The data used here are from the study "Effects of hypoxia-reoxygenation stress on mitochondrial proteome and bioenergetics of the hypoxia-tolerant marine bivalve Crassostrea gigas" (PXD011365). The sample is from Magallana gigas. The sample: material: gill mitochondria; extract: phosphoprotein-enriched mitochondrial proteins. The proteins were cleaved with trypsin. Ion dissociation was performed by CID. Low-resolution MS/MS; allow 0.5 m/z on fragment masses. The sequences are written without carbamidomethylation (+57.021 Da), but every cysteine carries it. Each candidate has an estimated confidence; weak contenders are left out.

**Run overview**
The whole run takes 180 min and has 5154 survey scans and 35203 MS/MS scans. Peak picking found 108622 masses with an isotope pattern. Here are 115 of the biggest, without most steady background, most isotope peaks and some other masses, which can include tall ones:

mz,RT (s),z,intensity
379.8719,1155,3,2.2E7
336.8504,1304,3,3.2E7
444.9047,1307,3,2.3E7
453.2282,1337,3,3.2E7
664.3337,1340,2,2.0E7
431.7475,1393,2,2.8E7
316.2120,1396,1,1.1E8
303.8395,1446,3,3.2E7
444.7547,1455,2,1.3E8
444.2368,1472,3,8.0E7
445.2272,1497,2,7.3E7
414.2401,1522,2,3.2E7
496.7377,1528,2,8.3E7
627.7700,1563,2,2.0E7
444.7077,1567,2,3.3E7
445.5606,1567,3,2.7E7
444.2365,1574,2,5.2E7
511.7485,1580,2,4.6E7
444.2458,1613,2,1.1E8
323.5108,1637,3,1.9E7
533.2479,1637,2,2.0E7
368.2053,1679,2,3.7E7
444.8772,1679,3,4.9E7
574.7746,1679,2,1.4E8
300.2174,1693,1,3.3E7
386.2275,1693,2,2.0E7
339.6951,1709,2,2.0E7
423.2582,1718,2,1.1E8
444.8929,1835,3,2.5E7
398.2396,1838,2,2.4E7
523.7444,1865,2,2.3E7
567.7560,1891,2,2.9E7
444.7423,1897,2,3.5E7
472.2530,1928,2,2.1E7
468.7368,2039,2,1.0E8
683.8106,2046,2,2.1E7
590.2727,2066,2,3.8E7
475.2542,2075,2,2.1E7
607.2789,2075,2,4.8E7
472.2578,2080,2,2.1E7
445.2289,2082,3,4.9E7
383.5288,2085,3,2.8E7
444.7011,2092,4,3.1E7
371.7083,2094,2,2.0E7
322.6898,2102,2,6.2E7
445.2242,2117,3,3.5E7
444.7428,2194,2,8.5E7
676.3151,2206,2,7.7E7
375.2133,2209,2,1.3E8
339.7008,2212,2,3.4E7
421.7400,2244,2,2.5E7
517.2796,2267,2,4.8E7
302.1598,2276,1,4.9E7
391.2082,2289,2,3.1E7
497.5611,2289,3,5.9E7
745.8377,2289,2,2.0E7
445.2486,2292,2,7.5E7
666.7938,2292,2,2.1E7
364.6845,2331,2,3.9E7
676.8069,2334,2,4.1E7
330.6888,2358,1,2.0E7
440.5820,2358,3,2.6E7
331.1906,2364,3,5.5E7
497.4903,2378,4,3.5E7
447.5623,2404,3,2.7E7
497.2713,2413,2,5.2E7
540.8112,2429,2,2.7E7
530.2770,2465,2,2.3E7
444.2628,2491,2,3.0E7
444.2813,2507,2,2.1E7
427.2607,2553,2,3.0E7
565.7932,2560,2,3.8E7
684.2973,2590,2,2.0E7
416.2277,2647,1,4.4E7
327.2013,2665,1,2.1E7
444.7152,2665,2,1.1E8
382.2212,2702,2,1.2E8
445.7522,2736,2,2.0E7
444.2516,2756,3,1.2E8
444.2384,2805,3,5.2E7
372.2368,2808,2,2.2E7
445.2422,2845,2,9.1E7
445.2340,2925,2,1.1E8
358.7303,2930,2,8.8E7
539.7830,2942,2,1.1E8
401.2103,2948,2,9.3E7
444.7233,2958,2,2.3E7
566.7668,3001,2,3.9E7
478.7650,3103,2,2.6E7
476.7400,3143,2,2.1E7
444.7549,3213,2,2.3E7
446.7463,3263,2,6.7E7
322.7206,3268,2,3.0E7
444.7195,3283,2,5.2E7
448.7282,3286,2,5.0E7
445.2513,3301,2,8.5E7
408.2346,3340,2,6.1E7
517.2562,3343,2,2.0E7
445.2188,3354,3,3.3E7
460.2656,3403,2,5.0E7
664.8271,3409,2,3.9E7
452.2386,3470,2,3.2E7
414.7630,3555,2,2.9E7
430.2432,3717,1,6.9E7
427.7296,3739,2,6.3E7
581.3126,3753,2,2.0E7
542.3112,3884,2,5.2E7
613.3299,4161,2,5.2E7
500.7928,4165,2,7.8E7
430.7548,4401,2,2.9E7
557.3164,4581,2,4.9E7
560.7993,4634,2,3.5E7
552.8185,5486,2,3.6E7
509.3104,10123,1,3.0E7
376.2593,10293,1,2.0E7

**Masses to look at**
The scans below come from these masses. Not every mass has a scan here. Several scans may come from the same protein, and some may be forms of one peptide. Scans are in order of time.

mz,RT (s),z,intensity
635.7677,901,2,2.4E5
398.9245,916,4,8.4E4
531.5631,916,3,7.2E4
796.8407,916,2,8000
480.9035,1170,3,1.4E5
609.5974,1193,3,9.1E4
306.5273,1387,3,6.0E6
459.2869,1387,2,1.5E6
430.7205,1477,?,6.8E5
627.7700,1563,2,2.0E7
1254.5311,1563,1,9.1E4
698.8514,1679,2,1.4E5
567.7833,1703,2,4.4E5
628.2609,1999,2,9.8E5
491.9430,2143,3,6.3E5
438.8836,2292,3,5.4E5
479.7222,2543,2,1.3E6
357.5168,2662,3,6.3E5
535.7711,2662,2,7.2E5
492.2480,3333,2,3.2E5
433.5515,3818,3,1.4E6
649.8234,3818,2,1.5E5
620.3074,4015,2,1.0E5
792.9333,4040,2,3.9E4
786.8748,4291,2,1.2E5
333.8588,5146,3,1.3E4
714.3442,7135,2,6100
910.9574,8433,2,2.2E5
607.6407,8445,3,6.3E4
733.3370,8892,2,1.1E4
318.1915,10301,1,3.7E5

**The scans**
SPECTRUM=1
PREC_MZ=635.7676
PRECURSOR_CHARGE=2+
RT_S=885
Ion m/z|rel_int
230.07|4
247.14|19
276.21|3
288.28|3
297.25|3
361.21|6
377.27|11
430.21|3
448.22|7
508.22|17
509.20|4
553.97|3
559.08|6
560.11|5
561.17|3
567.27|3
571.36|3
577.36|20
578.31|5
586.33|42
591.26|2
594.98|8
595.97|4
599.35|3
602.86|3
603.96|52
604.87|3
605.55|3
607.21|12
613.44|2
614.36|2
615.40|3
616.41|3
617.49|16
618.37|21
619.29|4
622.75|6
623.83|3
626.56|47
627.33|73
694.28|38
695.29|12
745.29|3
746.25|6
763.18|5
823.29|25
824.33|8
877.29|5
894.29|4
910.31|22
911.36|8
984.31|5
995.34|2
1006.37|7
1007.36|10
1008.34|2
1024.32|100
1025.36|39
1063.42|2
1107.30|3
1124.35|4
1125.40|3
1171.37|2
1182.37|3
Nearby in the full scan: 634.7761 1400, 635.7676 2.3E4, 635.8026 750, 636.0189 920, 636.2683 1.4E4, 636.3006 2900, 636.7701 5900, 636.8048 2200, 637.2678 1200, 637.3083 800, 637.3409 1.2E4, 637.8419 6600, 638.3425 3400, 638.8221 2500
Plausible peptides:
  VM(ox)NSEGEMTEK	high, 99%
Explained peaks: 1024.32 (y9), 626.56 (prec-18^2+), 586.33 (y10^2+), 1025.36 (y9 isotope), 694.28 (y6), 823.29 (y7), 910.31 (y8), 577.36 (b5 or y10-18^2+), 247.14 (b2), 508.22 (y4), 695.29 (y6 isotope), 377.27 (y3), 1007.36 (y9-17), 824.33 (y7 isotope), 911.36 (y8 isotope), 448.22 (b4), 1006.37 (y9-18), 559.08 (b5-18), 746.25 (b7-17), 361.21 (b3), 877.29 (b8-17), 763.18 (b7), 894.29 (b8), 509.20 (y4 isotope), 1124.35 (b10), 276.21 (y2), 1107.30 (b10-17), 430.21 (b4-18), 745.29 (b7-18), 1125.40 (b10 isotope), 1008.34 (y9-17 isotope), 1171.37 (y10), 995.34 (b9)

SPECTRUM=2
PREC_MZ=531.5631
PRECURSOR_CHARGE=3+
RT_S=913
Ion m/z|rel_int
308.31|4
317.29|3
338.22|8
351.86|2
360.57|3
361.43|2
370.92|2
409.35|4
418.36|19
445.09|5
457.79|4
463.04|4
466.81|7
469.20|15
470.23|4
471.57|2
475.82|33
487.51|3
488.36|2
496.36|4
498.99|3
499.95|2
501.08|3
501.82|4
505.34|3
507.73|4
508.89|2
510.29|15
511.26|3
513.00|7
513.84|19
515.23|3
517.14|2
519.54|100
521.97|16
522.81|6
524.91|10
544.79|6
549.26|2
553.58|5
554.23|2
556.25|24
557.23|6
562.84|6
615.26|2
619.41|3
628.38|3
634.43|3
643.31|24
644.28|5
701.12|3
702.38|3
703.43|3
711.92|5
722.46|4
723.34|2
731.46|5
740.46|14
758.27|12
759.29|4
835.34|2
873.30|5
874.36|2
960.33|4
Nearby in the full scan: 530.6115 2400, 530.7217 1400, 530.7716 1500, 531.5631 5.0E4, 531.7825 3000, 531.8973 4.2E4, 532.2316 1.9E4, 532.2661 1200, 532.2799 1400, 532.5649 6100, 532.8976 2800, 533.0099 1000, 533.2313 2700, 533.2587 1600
Plausible peptides:
  IGHHSTSDDSSMYR	high, 99%
Explained peaks: 519.54 (b10^2+), 475.82 (b9^2+), 643.31 (y5), 556.25 (y4), 418.36 (b8^2+), 510.29 (b10-18^2+), 469.20 (y3), 740.46 (y13^2+), 758.27 (y6), 338.22 (y2), 557.23 (y4 isotope), 644.28 (y5 isotope), 873.30 (y7), 711.92 (y12^2+), 759.29 (y6 isotope), 960.33 (y8), 470.23 (y3 isotope), 835.34 (b8), 615.26 (b6-18), 874.36 (y7 isotope)

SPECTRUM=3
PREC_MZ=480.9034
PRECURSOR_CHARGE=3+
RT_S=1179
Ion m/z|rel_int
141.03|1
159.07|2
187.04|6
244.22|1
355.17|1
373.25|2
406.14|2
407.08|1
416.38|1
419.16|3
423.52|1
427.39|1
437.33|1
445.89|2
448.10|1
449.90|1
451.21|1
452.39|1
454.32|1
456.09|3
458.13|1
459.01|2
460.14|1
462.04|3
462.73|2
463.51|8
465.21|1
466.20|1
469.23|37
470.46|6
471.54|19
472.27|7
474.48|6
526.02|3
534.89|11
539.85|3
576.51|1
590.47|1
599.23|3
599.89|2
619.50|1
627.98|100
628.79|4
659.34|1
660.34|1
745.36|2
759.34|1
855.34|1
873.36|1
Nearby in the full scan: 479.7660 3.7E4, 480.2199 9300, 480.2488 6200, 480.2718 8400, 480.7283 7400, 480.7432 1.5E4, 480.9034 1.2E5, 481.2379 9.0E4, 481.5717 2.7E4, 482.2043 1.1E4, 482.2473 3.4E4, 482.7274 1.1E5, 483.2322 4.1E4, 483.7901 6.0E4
Plausible peptides:
  GEGEQEENVPKPK	high, 99%
Explained peaks: 627.98 (y11^2+), 469.23 (y4), 534.89 (y9^2+), 187.04 (b2), 419.16 (y11^3+), 159.07 (a2)

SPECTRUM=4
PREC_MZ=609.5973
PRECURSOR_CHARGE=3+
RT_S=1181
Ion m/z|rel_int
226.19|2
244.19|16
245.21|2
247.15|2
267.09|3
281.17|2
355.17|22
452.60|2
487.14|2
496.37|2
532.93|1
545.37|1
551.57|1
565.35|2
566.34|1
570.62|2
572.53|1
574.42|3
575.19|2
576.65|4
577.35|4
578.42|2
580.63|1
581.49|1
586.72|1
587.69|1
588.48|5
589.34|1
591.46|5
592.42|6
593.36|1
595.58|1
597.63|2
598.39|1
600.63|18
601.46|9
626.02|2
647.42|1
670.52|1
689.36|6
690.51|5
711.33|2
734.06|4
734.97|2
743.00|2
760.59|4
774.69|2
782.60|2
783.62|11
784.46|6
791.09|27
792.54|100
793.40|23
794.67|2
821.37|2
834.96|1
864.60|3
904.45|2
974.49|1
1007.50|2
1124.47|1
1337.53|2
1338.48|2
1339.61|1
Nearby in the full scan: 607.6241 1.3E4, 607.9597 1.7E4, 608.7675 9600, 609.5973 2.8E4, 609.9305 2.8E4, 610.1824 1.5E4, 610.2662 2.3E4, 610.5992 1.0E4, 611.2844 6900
Plausible peptides:
  VM(ox)NSEGEMTEKSEDPK	high, 99%
Explained peaks: 792.54 (b14^2+), 791.09 (y14^2+), 244.19 (y2), 783.62 (b14-18^2+), 588.48 (y10-18^2+), 577.35 (b5), 734.06 (y13^2+), 864.60 (y15^2+), 247.15 (b2), 578.42 (b5 isotope), 626.02 (y11^2+)

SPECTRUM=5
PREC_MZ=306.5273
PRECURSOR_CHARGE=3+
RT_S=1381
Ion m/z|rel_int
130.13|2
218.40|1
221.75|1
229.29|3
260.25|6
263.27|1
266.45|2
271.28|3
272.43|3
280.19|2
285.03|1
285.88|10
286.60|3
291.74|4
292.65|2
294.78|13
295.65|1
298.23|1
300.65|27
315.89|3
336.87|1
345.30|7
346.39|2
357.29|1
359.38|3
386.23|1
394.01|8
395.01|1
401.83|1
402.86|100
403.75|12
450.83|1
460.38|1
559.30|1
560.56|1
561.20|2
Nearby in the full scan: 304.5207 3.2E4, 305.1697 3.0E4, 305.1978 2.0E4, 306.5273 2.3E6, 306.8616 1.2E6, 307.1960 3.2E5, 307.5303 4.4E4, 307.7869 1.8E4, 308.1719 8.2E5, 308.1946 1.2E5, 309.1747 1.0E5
Plausible peptides:
  IDKTTVLK	high, 99%
Explained peaks: 402.86 (y7^2+), 300.65 (prec-18^3+), 394.01 (y7-18^2+), 345.30 (y6^2+), 260.25 (y2), 272.43 (y5-18^2+), 229.29 (b2), 271.28 (b5-18^2+), 359.38 (y3)

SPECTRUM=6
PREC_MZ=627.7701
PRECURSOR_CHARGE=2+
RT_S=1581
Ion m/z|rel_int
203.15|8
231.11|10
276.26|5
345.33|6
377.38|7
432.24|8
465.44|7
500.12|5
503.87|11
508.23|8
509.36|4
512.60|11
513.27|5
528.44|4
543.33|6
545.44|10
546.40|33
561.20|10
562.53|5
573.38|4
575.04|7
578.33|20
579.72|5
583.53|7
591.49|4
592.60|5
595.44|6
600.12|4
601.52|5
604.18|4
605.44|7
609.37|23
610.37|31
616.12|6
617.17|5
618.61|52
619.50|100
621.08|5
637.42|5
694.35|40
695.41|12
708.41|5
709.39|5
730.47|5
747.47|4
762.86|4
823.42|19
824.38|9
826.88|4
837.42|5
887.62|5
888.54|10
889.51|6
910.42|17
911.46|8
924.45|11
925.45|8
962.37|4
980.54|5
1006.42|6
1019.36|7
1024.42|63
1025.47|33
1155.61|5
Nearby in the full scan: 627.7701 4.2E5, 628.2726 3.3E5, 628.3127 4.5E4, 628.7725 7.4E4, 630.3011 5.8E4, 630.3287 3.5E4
Relative to scan 1, this peptide measures about 16.00 Da lighter. The peaks in common include that scan's y2, y3, y4, y6, y7, y8 and y9. Shifted by that mass: scan 1's b2 to 231.11, b3 to 345.33, b4 to 432.24, b7 to 747.47, y10 to 1155.61.
Plausible peptides:
  VMNSEGEMTEK	high, 99%
Explained peaks: 1024.42 (y9), 618.61 (prec-18^2+), 694.35 (y6), 1025.47 (y9 isotope), 578.33 (y10^2+), 823.42 (y7), 910.42 (y8), 695.41 (y6 isotope), 503.87 (y9-18^2+), 231.11 (b2), 561.20 (b5), 824.38 (y7 isotope), 508.23 (y4), 911.46 (y8 isotope), 432.24 (b4), 203.15 (a2), 377.38 (y3), 543.33 (b5-18), 1006.42 (y9-18), 345.33 (b3), 1155.61 (y10), 637.42 (y5), 276.26 (y2), 747.47 (b7), 962.37 (b9-17)

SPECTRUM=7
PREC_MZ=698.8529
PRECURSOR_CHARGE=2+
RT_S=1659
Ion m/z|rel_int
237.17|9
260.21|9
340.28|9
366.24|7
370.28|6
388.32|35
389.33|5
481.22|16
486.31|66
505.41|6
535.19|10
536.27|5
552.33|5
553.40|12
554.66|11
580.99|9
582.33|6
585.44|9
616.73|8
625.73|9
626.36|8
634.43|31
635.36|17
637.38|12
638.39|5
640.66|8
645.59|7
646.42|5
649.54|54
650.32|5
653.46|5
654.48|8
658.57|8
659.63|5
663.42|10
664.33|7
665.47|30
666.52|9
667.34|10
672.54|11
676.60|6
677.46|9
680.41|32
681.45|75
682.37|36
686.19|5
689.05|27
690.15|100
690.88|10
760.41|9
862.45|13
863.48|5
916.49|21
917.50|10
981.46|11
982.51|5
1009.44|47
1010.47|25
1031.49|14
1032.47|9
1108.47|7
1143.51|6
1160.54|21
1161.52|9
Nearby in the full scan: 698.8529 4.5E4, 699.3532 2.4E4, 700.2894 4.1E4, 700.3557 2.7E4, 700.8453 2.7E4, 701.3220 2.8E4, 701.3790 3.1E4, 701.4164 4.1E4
Plausible peptides:
  VHEDRPQFPGSK	high, 99%
Explained peaks: 690.15 (prec-18^2+), 649.54 (y11^2+), 1009.44 (b8), 388.32 (y4), 1010.47 (b8 isotope), 1160.54 (y10), 916.49 (y8), 481.22 (b4), 1031.49 (y9), 862.45 (b7), 637.38 (b5), 981.46 (a8), 535.19 (y5), 663.42 (y6), 917.50 (y8 isotope), 1161.52 (y10 isotope), 1032.47 (y9 isotope), 760.41 (y7), 580.99 (y10^2+), 237.17 (b2), 366.24 (b3), 582.33 (b10^2+), 1143.51 (y10-17), 370.28 (y4-18), 389.33 (y4 isotope), 638.39 (b5 isotope), 863.48 (b7 isotope)

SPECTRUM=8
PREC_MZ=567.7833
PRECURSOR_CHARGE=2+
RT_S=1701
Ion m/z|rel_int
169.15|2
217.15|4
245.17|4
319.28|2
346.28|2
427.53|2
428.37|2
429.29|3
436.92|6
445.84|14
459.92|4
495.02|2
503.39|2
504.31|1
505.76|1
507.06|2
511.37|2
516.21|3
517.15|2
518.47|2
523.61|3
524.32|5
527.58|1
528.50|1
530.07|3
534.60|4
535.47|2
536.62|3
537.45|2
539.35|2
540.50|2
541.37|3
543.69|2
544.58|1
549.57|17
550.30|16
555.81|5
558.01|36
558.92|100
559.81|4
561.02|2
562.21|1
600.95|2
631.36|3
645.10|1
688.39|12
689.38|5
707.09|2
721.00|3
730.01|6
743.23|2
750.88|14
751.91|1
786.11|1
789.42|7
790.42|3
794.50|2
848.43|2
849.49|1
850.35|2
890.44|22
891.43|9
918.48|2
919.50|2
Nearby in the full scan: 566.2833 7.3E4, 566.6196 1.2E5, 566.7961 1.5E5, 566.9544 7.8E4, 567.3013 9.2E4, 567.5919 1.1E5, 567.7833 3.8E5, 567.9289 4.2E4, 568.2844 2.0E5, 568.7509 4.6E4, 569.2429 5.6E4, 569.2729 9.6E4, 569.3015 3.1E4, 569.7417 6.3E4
Plausible peptides:
  LMTTGDNQVR	high, 99%
Explained peaks: 558.92 (prec-18^2+), 890.44 (y8), 445.84 (y8^2+), 688.39 (y6), 891.43 (y8 isotope), 789.42 (y7), 689.38 (y6 isotope), 217.15 (a2), 245.17 (b2), 429.29 (b4-18), 516.21 (y4), 631.36 (y5), 790.42 (y7 isotope), 346.28 (b3), 511.37 (y9^2+)

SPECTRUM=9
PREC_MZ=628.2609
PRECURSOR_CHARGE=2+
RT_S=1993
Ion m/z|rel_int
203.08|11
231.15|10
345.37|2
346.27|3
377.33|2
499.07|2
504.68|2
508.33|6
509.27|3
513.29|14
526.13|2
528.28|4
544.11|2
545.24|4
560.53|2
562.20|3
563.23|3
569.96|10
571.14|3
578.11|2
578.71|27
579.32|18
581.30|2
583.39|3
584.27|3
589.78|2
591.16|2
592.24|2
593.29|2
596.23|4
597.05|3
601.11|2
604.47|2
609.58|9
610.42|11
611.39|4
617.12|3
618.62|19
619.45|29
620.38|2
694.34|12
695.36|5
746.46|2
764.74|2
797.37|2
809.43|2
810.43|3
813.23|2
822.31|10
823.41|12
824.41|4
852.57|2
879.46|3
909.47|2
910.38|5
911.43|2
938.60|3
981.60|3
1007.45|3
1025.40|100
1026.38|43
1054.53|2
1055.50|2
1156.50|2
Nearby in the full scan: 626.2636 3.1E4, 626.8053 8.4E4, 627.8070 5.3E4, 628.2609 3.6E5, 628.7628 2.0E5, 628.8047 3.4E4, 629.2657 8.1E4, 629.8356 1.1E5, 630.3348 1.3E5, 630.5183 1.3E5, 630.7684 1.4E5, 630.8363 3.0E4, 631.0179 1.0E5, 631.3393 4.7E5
Against scan 6, this peptide measures about 0.98 Da heavier. Recurring here: that scan's b2, y3, y4, y6, y7, y8 and y10^2+.
Plausible peptides:
  VMN(deam)SEGEMTEK	high, 99%
Explained peaks: 1025.40 (y9), 1026.38 (y9 isotope), 619.45 (prec-18^2+), 578.71 (y10^2+), 513.29 (y9^2+), 694.34 (y6), 823.41 (y7), 203.08 (a2), 231.15 (b2), 569.96 (y10-18^2+), 508.33 (y4), 910.38 (y8), 695.36 (y6 isotope), 824.41 (y7 isotope), 545.24 (b5-17), 346.27 (b3), 1007.45 (y9-18), 879.46 (b8), 562.20 (b5), 1156.50 (y10), 377.33 (y3), 911.43 (y8 isotope)

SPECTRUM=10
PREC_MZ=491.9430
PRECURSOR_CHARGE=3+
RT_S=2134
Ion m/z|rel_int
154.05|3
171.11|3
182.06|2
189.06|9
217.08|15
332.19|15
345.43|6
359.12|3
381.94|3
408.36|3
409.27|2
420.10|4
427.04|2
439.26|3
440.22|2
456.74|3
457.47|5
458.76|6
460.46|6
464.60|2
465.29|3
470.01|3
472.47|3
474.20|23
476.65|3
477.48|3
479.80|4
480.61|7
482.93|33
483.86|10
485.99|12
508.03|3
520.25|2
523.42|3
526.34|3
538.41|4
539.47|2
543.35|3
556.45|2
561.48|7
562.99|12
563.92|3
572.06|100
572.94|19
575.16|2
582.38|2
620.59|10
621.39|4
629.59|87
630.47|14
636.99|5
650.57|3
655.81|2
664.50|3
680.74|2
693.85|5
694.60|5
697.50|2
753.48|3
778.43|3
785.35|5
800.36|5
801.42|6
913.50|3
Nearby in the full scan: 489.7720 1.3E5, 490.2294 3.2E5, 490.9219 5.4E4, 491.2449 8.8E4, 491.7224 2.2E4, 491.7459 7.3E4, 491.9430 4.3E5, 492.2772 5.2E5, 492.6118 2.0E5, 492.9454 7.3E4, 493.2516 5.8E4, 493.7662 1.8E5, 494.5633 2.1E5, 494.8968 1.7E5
Plausible peptides:
  SEDPKIDKTTVLK	high, 99%
Explained peaks: 572.06 (y10^2+), 629.59 (y11^2+), 217.08 (b2), 332.19 (b3), 485.99 (prec-18^3+), 562.99 (y10-18^2+), 620.59 (y11-18^2+), 189.06 (a2), 561.48 (y5), 460.46 (y4), 345.43 (y6^2+), 785.35 (b7), 523.42 (y9^2+), 913.50 (b8)

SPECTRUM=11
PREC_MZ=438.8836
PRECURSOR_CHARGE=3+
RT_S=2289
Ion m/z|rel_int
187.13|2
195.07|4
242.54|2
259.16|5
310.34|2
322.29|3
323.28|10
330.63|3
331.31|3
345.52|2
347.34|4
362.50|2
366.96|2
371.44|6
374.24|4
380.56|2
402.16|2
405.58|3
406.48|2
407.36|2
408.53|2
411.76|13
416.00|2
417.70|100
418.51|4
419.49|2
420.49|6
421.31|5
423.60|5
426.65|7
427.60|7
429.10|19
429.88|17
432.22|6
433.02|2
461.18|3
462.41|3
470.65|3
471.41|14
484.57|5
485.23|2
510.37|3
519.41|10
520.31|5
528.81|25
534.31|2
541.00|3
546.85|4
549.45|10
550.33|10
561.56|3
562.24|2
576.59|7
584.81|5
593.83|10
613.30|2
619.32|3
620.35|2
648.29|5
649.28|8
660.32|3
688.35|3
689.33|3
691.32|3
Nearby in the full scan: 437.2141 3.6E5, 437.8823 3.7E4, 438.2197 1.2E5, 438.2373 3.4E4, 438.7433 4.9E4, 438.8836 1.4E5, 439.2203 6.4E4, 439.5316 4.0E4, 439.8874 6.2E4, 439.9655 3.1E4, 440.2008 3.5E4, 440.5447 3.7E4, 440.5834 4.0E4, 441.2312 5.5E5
Plausible peptides:
  (pyro)-QM(ox)DSLKEHLSK	high, 99%
Explained peaks: 528.81 (y9^2+), 471.41 (y8^2+), 259.16 (b2), 374.24 (b3), 461.18 (b4), 613.30 (y5)

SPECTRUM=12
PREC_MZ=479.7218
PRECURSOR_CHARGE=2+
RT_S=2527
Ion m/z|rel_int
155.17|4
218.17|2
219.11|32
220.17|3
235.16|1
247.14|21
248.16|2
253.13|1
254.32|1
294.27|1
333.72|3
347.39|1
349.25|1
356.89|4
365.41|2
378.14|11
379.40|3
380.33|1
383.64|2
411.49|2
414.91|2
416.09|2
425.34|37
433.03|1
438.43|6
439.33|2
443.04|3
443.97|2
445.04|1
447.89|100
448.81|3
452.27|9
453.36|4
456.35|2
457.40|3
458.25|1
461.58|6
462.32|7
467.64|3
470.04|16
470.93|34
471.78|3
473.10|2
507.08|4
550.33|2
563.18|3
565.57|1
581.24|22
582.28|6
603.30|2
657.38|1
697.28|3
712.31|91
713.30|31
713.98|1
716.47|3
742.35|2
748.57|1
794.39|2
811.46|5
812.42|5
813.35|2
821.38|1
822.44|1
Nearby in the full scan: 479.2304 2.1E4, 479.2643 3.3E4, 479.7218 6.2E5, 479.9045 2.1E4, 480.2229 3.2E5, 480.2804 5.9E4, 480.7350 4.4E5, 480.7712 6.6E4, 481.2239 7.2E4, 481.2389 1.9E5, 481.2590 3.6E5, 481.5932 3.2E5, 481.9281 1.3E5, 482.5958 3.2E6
Plausible peptides:
  M(ox)VMESFAK	high, 99%
Explained peaks: 712.31 (y6), 470.93 (prec-18^2+), 219.11 (a2), 713.30 (y6 isotope), 581.24 (y5), 247.14 (b2), 378.14 (b3), 452.27 (y4), 582.28 (y5 isotope), 811.46 (y7), 507.08 (b4), 453.36 (y4 isotope)

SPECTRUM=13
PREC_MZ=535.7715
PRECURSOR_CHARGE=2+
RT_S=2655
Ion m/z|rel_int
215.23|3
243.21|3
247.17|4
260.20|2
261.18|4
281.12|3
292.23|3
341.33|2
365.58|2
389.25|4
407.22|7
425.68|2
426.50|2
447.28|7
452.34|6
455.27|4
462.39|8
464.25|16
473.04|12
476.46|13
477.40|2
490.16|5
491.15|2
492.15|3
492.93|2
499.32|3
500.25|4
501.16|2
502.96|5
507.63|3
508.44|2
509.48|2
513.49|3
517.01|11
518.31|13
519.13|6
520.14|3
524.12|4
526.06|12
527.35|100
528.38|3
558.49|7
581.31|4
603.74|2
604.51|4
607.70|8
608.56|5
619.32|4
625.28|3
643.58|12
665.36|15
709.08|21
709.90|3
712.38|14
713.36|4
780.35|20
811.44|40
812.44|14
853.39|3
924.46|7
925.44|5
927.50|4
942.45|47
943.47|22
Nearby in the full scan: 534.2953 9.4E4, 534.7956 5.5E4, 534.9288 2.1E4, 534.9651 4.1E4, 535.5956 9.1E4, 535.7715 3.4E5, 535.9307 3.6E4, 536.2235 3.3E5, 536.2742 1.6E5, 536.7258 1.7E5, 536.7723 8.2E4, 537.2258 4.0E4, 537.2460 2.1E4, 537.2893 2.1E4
Against scan 12, the neutral mass is about 112.10 Da heavier. The peaks in common include that scan's y4, y5, y6 and y7. Moved by the same mass: that scan's b4 to 619.32 (b5 here).
Plausible peptides:
  KMVMESFAK	high, 99%
Explained peaks: 942.45 (y8), 811.44 (y7), 943.47 (y8 isotope), 812.44 (y7 isotope), 712.38 (y6), 452.34 (y4), 713.36 (y6 isotope), 619.32 (b5), 581.31 (y5), 243.21 (b2-17), 853.39 (b7), 260.20 (b2)

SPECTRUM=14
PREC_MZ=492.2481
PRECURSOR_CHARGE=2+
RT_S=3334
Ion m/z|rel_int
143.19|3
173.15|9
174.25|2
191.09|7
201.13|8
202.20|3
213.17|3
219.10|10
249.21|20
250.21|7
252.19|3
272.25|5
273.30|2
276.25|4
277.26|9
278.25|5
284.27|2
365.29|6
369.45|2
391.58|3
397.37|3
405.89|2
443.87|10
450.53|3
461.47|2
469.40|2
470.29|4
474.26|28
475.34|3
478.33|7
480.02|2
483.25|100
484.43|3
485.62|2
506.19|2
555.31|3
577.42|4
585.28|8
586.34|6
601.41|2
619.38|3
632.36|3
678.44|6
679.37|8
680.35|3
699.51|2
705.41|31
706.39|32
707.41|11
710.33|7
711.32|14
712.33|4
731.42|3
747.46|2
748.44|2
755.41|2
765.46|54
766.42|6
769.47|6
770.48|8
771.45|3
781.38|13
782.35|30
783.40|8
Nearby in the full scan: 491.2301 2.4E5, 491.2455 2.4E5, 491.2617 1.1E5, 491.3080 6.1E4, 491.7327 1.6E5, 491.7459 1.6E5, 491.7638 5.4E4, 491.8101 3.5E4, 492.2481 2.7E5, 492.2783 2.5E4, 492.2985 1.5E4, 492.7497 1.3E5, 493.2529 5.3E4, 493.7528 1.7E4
Plausible peptides:
  SMSTVISMK	high, 99%
Explained peaks: 483.25 (prec-18^2+), 765.46 (y7), 706.39 (b7), 707.41 (b7 isotope), 219.10 (b2), 201.13 (b2-18), 191.09 (a2), 365.29 (y3), 766.42 (y7 isotope), 577.42 (y5), 619.38 (b6), 601.41 (b6-18), 748.44 (y7-17), 506.19 (b5), 747.46 (y7-18)

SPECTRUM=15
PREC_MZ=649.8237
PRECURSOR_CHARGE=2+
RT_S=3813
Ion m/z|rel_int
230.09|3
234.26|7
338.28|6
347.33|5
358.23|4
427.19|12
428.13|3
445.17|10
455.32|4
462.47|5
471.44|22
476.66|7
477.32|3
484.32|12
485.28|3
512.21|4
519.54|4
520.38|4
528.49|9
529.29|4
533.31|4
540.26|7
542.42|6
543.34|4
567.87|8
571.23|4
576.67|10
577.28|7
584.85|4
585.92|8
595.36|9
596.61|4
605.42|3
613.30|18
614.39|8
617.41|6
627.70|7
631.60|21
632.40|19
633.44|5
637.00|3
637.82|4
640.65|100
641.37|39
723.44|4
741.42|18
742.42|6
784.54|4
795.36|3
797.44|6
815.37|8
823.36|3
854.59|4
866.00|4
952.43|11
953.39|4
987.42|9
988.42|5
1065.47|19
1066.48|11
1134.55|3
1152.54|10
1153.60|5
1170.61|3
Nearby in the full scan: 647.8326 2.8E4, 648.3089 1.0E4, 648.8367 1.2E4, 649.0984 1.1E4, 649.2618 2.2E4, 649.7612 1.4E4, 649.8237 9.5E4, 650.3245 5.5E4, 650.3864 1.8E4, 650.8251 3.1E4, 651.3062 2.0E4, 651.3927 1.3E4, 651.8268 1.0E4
Relative to scan 11, the neutral mass is about 16.00 Da lighter. The peaks in common include that scan's y5 and y8^2+. Moved by the same mass: scan 11's b3 to 358.23, b4 to 445.17.
Plausible peptides:
  (pyro)-QMDSLKEHLSK	high, 99%
Explained peaks: 640.65 (prec-18^2+), 471.44 (y8^2+), 1065.47 (b9), 613.30 (y5), 741.42 (y6), 427.19 (b4-18), 484.32 (y4), 1066.48 (b9 isotope), 952.43 (b8), 445.17 (b4), 1152.54 (b10), 595.36 (y5-18), 614.39 (y5 isotope), 815.37 (b7), 540.26 (b5-18), 234.26 (y2), 742.42 (y6 isotope), 797.44 (b7-18), 1153.60 (b10 isotope), 347.33 (y3), 854.59 (y7), 723.44 (y6-18), 953.39 (b8 isotope), 358.23 (b3), 485.28 (y4 isotope), 1170.61 (y10-17), 1134.55 (b10-18)

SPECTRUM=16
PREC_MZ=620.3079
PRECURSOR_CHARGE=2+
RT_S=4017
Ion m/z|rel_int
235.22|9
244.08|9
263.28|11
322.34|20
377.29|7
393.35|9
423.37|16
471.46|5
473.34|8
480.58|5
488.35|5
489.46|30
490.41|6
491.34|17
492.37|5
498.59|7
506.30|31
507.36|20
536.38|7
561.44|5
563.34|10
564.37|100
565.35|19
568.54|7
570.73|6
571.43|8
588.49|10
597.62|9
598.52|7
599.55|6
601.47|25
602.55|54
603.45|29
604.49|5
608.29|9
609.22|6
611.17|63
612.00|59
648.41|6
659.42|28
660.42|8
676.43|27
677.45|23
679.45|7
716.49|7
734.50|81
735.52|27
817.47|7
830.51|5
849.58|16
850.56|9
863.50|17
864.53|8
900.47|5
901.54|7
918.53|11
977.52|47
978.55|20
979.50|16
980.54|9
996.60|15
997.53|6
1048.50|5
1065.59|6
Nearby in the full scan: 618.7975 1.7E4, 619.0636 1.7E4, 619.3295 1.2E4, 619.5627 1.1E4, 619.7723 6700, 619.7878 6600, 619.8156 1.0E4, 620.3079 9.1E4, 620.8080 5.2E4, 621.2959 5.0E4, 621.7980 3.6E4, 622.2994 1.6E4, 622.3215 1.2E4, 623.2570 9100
Plausible peptides:
  VYNEGIGNAFR	high, 99%
Explained peaks: 564.37 (y5), 734.50 (y7), 611.17 (prec-18^2+), 977.52 (y9), 506.30 (b4), 659.42 (b6-17), 735.52 (y7 isotope), 676.43 (b6), 677.45 (y6), 507.36 (y4), 322.34 (y2), 978.55 (y9 isotope), 565.35 (y5 isotope), 863.50 (y8), 918.53 (b9), 263.28 (b2), 563.34 (b5), 235.22 (a2), 393.35 (y3), 864.53 (y8 isotope), 377.29 (b3), 901.54 (b9-17), 648.41 (a6), 1065.59 (b10), 900.47 (b9-18), 488.35 (b4-18), 1048.50 (b10-17), 830.51 (b8-17)

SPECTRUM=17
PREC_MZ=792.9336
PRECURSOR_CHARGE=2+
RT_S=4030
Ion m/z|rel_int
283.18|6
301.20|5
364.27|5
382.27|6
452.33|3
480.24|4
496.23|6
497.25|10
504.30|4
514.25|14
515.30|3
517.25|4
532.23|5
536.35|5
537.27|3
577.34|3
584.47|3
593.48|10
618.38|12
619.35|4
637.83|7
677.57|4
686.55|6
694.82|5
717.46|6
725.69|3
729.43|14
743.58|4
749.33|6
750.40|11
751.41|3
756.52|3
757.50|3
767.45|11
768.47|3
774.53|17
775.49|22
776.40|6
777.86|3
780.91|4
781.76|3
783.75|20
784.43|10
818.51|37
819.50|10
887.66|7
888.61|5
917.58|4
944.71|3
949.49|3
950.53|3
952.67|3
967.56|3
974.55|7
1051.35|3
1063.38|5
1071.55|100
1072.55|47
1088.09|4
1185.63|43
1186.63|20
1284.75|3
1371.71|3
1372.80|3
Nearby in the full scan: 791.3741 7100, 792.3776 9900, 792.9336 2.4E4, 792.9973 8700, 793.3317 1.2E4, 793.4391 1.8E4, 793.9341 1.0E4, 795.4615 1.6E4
Plausible peptides:
  VNSVNPGVTVTELQK	high, 99%
Explained peaks: 1071.55 (y10), 1072.55 (y10 isotope), 1185.63 (y11), 818.51 (y7), 783.75 (prec-18^2+), 1186.63 (y11 isotope), 514.25 (b5), 618.38 (y5), 767.45 (b8), 750.40 (b8-17), 497.25 (b5-17), 819.50 (y7 isotope), 593.48 (y11^2+), 974.55 (y9), 382.27 (b4-18), 283.18 (b3-18), 717.46 (y6), 686.55 (y13^2+), 749.33 (b8-18), 496.23 (b5-18), 536.35 (y10^2+), 301.20 (b3), 517.25 (y4), 619.35 (y5 isotope), 743.58 (y14^2+), 917.58 (y8), 1371.71 (y13), 751.41 (b8-17 isotope), 1284.75 (y12), 967.56 (b10), 1372.80 (y13 isotope), 515.30 (b5 isotope), 768.47 (b8 isotope), 949.49 (b10-18)

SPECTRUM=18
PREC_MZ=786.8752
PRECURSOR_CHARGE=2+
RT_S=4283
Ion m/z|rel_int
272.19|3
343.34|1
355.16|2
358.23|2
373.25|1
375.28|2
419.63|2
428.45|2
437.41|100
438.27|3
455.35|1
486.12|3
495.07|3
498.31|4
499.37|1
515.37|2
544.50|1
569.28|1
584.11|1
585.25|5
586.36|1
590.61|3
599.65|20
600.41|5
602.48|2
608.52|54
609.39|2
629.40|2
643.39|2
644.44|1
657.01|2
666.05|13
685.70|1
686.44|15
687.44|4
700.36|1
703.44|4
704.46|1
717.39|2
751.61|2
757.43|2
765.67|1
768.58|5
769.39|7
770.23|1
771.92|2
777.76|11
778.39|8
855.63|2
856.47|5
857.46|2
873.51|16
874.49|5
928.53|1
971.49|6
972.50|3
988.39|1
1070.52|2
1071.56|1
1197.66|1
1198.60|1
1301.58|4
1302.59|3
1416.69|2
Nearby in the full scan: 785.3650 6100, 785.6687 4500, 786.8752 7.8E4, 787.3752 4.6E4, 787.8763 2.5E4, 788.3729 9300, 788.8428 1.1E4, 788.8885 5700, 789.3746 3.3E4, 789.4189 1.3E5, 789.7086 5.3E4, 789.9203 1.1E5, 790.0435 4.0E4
Plausible peptides:
  (ac)-AEDQVDGLGMSRPR	high, 99%
Explained peaks: 437.41 (y8^2+), 608.52 (y11^2+), 599.65 (y11-18^2+), 873.51 (y8), 686.44 (y6-17), 666.05 (y12^2+), 777.76 (prec-18^2+), 971.49 (y9-17), 585.25 (b5), 856.47 (y8-17), 874.49 (y8 isotope), 703.44 (y6), 687.44 (y6-17 isotope), 498.31 (y4-17), 1301.58 (b12), 272.19 (y2), 486.12 (b4), 972.50 (y9-17 isotope), 1302.59 (b12 isotope), 358.23 (b3), 1070.52 (y10-17), 629.40 (y5-17), 857.46 (y8-17 isotope), 704.46 (y6 isotope), 499.37 (y4-17 isotope), 1071.56 (y10-17 isotope), 586.36 (b5 isotope)

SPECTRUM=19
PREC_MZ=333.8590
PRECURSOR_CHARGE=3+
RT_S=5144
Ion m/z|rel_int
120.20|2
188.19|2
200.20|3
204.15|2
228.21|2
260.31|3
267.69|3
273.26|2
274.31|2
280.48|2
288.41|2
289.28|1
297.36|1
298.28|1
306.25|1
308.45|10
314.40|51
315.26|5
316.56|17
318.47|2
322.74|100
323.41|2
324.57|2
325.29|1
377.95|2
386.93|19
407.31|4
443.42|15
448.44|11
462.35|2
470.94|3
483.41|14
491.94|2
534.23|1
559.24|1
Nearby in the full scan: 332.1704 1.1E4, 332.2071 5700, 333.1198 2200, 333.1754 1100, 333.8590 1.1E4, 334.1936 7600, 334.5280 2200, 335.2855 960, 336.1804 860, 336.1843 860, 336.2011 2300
Plausible peptides:
  NIHLDFLK	fairly high, 90%
Explained peaks: 386.93 (y6^2+), 443.42 (y7^2+), 407.31 (y3), 260.31 (y2), 200.20 (a2), 318.47 (y5^2+), 204.15 (y3^2+)

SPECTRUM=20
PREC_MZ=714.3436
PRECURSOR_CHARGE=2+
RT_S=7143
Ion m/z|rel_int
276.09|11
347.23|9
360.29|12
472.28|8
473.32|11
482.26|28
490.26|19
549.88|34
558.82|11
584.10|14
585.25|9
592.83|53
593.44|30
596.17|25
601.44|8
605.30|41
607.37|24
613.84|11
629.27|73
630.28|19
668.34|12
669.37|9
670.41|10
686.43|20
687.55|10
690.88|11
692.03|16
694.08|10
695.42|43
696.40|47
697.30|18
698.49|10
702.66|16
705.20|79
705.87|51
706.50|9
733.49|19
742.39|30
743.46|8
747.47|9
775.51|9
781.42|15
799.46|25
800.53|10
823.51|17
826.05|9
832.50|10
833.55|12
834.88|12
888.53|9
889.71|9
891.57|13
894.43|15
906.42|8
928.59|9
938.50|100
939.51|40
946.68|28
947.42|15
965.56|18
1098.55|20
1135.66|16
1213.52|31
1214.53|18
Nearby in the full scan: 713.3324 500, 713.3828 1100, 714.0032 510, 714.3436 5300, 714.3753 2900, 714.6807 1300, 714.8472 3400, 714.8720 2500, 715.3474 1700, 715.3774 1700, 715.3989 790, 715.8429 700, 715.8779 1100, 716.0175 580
Plausible peptides:
  TLDCPVIFFCR	high, 99%
Explained peaks: 938.50 (y7), 705.20 (prec-18^2+), 629.27 (y4), 939.51 (y7 isotope), 549.88 (y8^2+), 1213.52 (y9), 742.39 (y5), 482.26 (y3), 799.46 (b7), 607.37 (y9^2+), 686.43 (b6), 1098.55 (y8), 630.28 (y4 isotope), 490.26 (b4), 1214.53 (y9 isotope), 781.42 (b7-18), 668.34 (b6-18), 687.55 (b6 isotope), 800.53 (b7 isotope), 928.59 (b8-18), 743.46 (y5 isotope), 472.28 (b4-18)

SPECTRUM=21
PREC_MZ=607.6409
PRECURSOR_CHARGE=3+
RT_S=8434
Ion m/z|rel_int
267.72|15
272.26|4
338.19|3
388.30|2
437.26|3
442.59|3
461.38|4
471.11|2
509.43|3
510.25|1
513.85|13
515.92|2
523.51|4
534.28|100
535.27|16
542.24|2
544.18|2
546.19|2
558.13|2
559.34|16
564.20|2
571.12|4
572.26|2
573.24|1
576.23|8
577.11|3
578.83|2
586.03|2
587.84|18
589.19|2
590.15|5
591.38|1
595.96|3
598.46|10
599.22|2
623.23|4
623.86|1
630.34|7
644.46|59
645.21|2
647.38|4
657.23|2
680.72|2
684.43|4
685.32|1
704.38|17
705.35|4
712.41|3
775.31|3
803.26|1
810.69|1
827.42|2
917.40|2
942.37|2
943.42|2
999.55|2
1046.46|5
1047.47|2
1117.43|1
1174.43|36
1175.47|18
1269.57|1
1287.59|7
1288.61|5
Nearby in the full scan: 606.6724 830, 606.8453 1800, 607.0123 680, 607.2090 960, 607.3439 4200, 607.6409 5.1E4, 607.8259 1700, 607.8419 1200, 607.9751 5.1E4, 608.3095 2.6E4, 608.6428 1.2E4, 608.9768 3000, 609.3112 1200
Plausible peptides:
  LSFLDPDEEAGIPVYR	high, 99%
Explained peaks: 534.28 (y4), 644.46 (b12^2+), 1174.43 (b11), 1175.47 (b11 isotope), 587.84 (b11^2+), 704.38 (y6), 559.34 (b10^2+), 535.27 (y4 isotope), 267.72 (y4^2+), 576.23 (b5), 1287.59 (b12), 630.34 (y5-17), 1046.46 (b9), 1288.61 (b12 isotope), 705.35 (y6 isotope), 623.23 (y11^2+), 647.38 (y5), 461.38 (b4), 577.11 (b5 isotope), 338.19 (y2), 437.26 (y3), 775.31 (y7), 917.40 (b8), 1047.47 (b9 isotope)

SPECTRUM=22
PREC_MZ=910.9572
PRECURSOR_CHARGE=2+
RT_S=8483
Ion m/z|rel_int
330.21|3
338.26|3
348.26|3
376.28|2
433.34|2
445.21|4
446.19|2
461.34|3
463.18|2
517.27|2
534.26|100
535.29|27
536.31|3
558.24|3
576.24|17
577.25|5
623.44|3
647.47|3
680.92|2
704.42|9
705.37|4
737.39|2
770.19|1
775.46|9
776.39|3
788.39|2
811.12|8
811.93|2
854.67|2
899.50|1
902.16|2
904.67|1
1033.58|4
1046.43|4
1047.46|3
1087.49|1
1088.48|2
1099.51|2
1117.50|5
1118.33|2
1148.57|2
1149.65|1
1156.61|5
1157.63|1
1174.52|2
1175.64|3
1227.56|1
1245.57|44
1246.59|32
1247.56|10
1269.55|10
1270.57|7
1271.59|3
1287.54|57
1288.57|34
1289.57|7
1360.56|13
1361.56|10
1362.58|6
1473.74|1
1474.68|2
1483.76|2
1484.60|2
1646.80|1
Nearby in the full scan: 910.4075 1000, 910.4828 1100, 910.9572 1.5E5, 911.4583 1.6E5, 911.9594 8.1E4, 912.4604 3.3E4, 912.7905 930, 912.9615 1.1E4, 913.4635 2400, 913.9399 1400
The same neutral mass as scan 21, in a different charge state. The peaks in common include that scan's b11, b12, y2, y4, y5, y6, y7 and y11^2+.
Plausible peptides:
  LSFLDPDEEAGIPVYR	high, 99%
Explained peaks: 534.26 (y4), 1287.54 (b12), 1245.57 (y11), 1288.57 (b12 isotope), 1246.59 (y11 isotope), 535.29 (y4 isotope), 576.24 (b5), 1360.56 (y12), 1269.55 (b12-18), 1361.56 (y12 isotope), 704.42 (y6), 775.46 (y7), 811.12 (y14^2+), 577.25 (b5 isotope), 1156.61 (b11-18), 1117.50 (b10), 705.37 (y6 isotope), 1046.43 (b9), 1033.58 (y9), 330.21 (b3-18), 348.26 (b3), 623.44 (y11^2+), 558.24 (b5-18), 1047.46 (b9 isotope), 776.39 (y7 isotope), 461.34 (b4), 338.26 (y2), 647.47 (y5), 1483.76 (b14), 1174.52 (b11), 737.39 (y13^2+), 902.16 (prec-18^2+), 433.34 (a4), 1099.51 (b10-18), 1118.33 (b10 isotope), 788.39 (b7), 1484.60 (b14 isotope), 1646.80 (b15), 1157.63 (b11-18 isotope), 1227.56 (y11-18)

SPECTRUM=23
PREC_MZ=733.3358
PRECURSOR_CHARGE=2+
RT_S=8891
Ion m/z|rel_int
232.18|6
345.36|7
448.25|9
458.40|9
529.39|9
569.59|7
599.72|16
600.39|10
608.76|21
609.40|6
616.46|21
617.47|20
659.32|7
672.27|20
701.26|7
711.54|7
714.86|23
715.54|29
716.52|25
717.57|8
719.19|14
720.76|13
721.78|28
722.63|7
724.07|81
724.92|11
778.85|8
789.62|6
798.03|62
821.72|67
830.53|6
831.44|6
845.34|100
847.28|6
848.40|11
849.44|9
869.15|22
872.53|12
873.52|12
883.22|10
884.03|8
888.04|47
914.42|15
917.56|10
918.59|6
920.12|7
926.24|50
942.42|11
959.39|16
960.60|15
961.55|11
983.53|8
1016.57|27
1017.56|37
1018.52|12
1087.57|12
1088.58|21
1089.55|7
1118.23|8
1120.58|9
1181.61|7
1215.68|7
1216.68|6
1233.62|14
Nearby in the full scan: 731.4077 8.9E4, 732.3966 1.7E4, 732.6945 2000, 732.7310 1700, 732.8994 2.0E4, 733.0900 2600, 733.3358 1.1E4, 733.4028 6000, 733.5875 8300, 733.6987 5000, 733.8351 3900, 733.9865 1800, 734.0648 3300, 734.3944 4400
Plausible peptides: no reliable match

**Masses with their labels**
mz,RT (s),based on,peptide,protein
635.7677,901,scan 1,VM(ox)NSEGEMTEK,2-oxoisovalerate dehydrogenase subunit alpha (K1S4J4)
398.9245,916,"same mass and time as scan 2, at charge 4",IGHHSTSDDSSMYR,2-oxoisovalerate dehydrogenase subunit alpha (K1S4J4)
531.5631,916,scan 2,IGHHSTSDDSSMYR,2-oxoisovalerate dehydrogenase subunit alpha (K1S4J4)
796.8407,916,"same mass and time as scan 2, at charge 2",IGHHSTSDDSSMYR,2-oxoisovalerate dehydrogenase subunit alpha (K1S4J4)
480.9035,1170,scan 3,GEGEQEENVPKPK,Calcium-transporting ATPase (K1QZU8)
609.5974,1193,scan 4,VM(ox)NSEGEMTEKSEDPK,2-oxoisovalerate dehydrogenase subunit alpha (K1S4J4)
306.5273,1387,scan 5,IDKTTVLK,2-oxoisovalerate dehydrogenase subunit alpha (K1S4J4)
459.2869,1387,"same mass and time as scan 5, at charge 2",IDKTTVLK,2-oxoisovalerate dehydrogenase subunit alpha (K1S4J4)
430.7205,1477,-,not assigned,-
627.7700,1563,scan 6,VMNSEGEMTEK,2-oxoisovalerate dehydrogenase subunit alpha (K1S4J4)
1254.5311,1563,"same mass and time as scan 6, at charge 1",VMNSEGEMTEK,2-oxoisovalerate dehydrogenase subunit alpha (K1S4J4)
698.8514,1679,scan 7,VHEDRPQFPGSK,2-oxoisovalerate dehydrogenase subunit alpha (K1S4J4)
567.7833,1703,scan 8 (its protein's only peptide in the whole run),LMTTGDNQVR,Ubiquitin-conjugating enzyme E2 Z (K1PJ71) (rests on one peptide)
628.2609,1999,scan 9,VMN(deam)SEGEMTEK,2-oxoisovalerate dehydrogenase subunit alpha (K1S4J4)
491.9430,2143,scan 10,SEDPKIDKTTVLK,2-oxoisovalerate dehydrogenase subunit alpha (K1S4J4)
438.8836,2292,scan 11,(pyro)-QM(ox)DSLKEHLSK,2-oxoisovalerate dehydrogenase subunit alpha (K1S4J4)
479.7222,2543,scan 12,M(ox)VMESFAK,2-oxoisovalerate dehydrogenase subunit alpha (K1S4J4)
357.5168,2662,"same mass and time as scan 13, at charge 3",KMVMESFAK,2-oxoisovalerate dehydrogenase subunit alpha (K1S4J4)
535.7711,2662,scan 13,KMVMESFAK,2-oxoisovalerate dehydrogenase subunit alpha (K1S4J4)
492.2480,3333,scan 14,SMSTVISMK,Calcium-transporting ATPase (K1QZU8)
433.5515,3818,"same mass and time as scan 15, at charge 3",(pyro)-QMDSLKEHLSK,2-oxoisovalerate dehydrogenase subunit alpha (K1S4J4)
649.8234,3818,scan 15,(pyro)-QMDSLKEHLSK,2-oxoisovalerate dehydrogenase subunit alpha (K1S4J4)
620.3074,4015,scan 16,VYNEGIGNAFR,Uncharacterized protein (A0A8W8JAN3)
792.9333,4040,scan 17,VNSVNPGVTVTELQK,Tyrosinase copper-binding domain-containing protein (A0A8W8JJP5)
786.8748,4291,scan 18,(ac)-AEDQVDGLGMSRPR,Calcium-transporting ATPase (K1QZU8)
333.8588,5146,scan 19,NIHLDFLK,Cytochrome P450 2D14 (K1Q9W0)
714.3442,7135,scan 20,TLDCPVIFFCR,2-oxoisovalerate dehydrogenase subunit alpha (K1S4J4)
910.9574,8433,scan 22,LSFLDPDEEAGIPVYR,2-oxoisovalerate dehydrogenase subunit alpha (K1S4J4)
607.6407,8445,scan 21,LSFLDPDEEAGIPVYR,2-oxoisovalerate dehydrogenase subunit alpha (K1S4J4)
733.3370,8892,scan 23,not assigned,-
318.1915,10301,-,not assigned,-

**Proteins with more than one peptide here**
- Scans 1, 2, 4, 5, 6, 7, 9, 10, 11, 12, 13, 15, 20, 21 and 22: 11 peptides of 2-oxoisovalerate dehydrogenase subunit alpha (CGI_10024793, K1S4J4, Magallana gigas). These scans cover residues 34-45, 52-91, 242-252, 320-333, 374-382 and 409-419 of its 435 residues.
- Scans 3, 14 and 18: 3 peptides of Calcium-transporting ATPase (CGI_10023684, K1QZU8, Magallana gigas). These scans cover residues 2-15, 344-356 and 561-569 of its 1368 residues.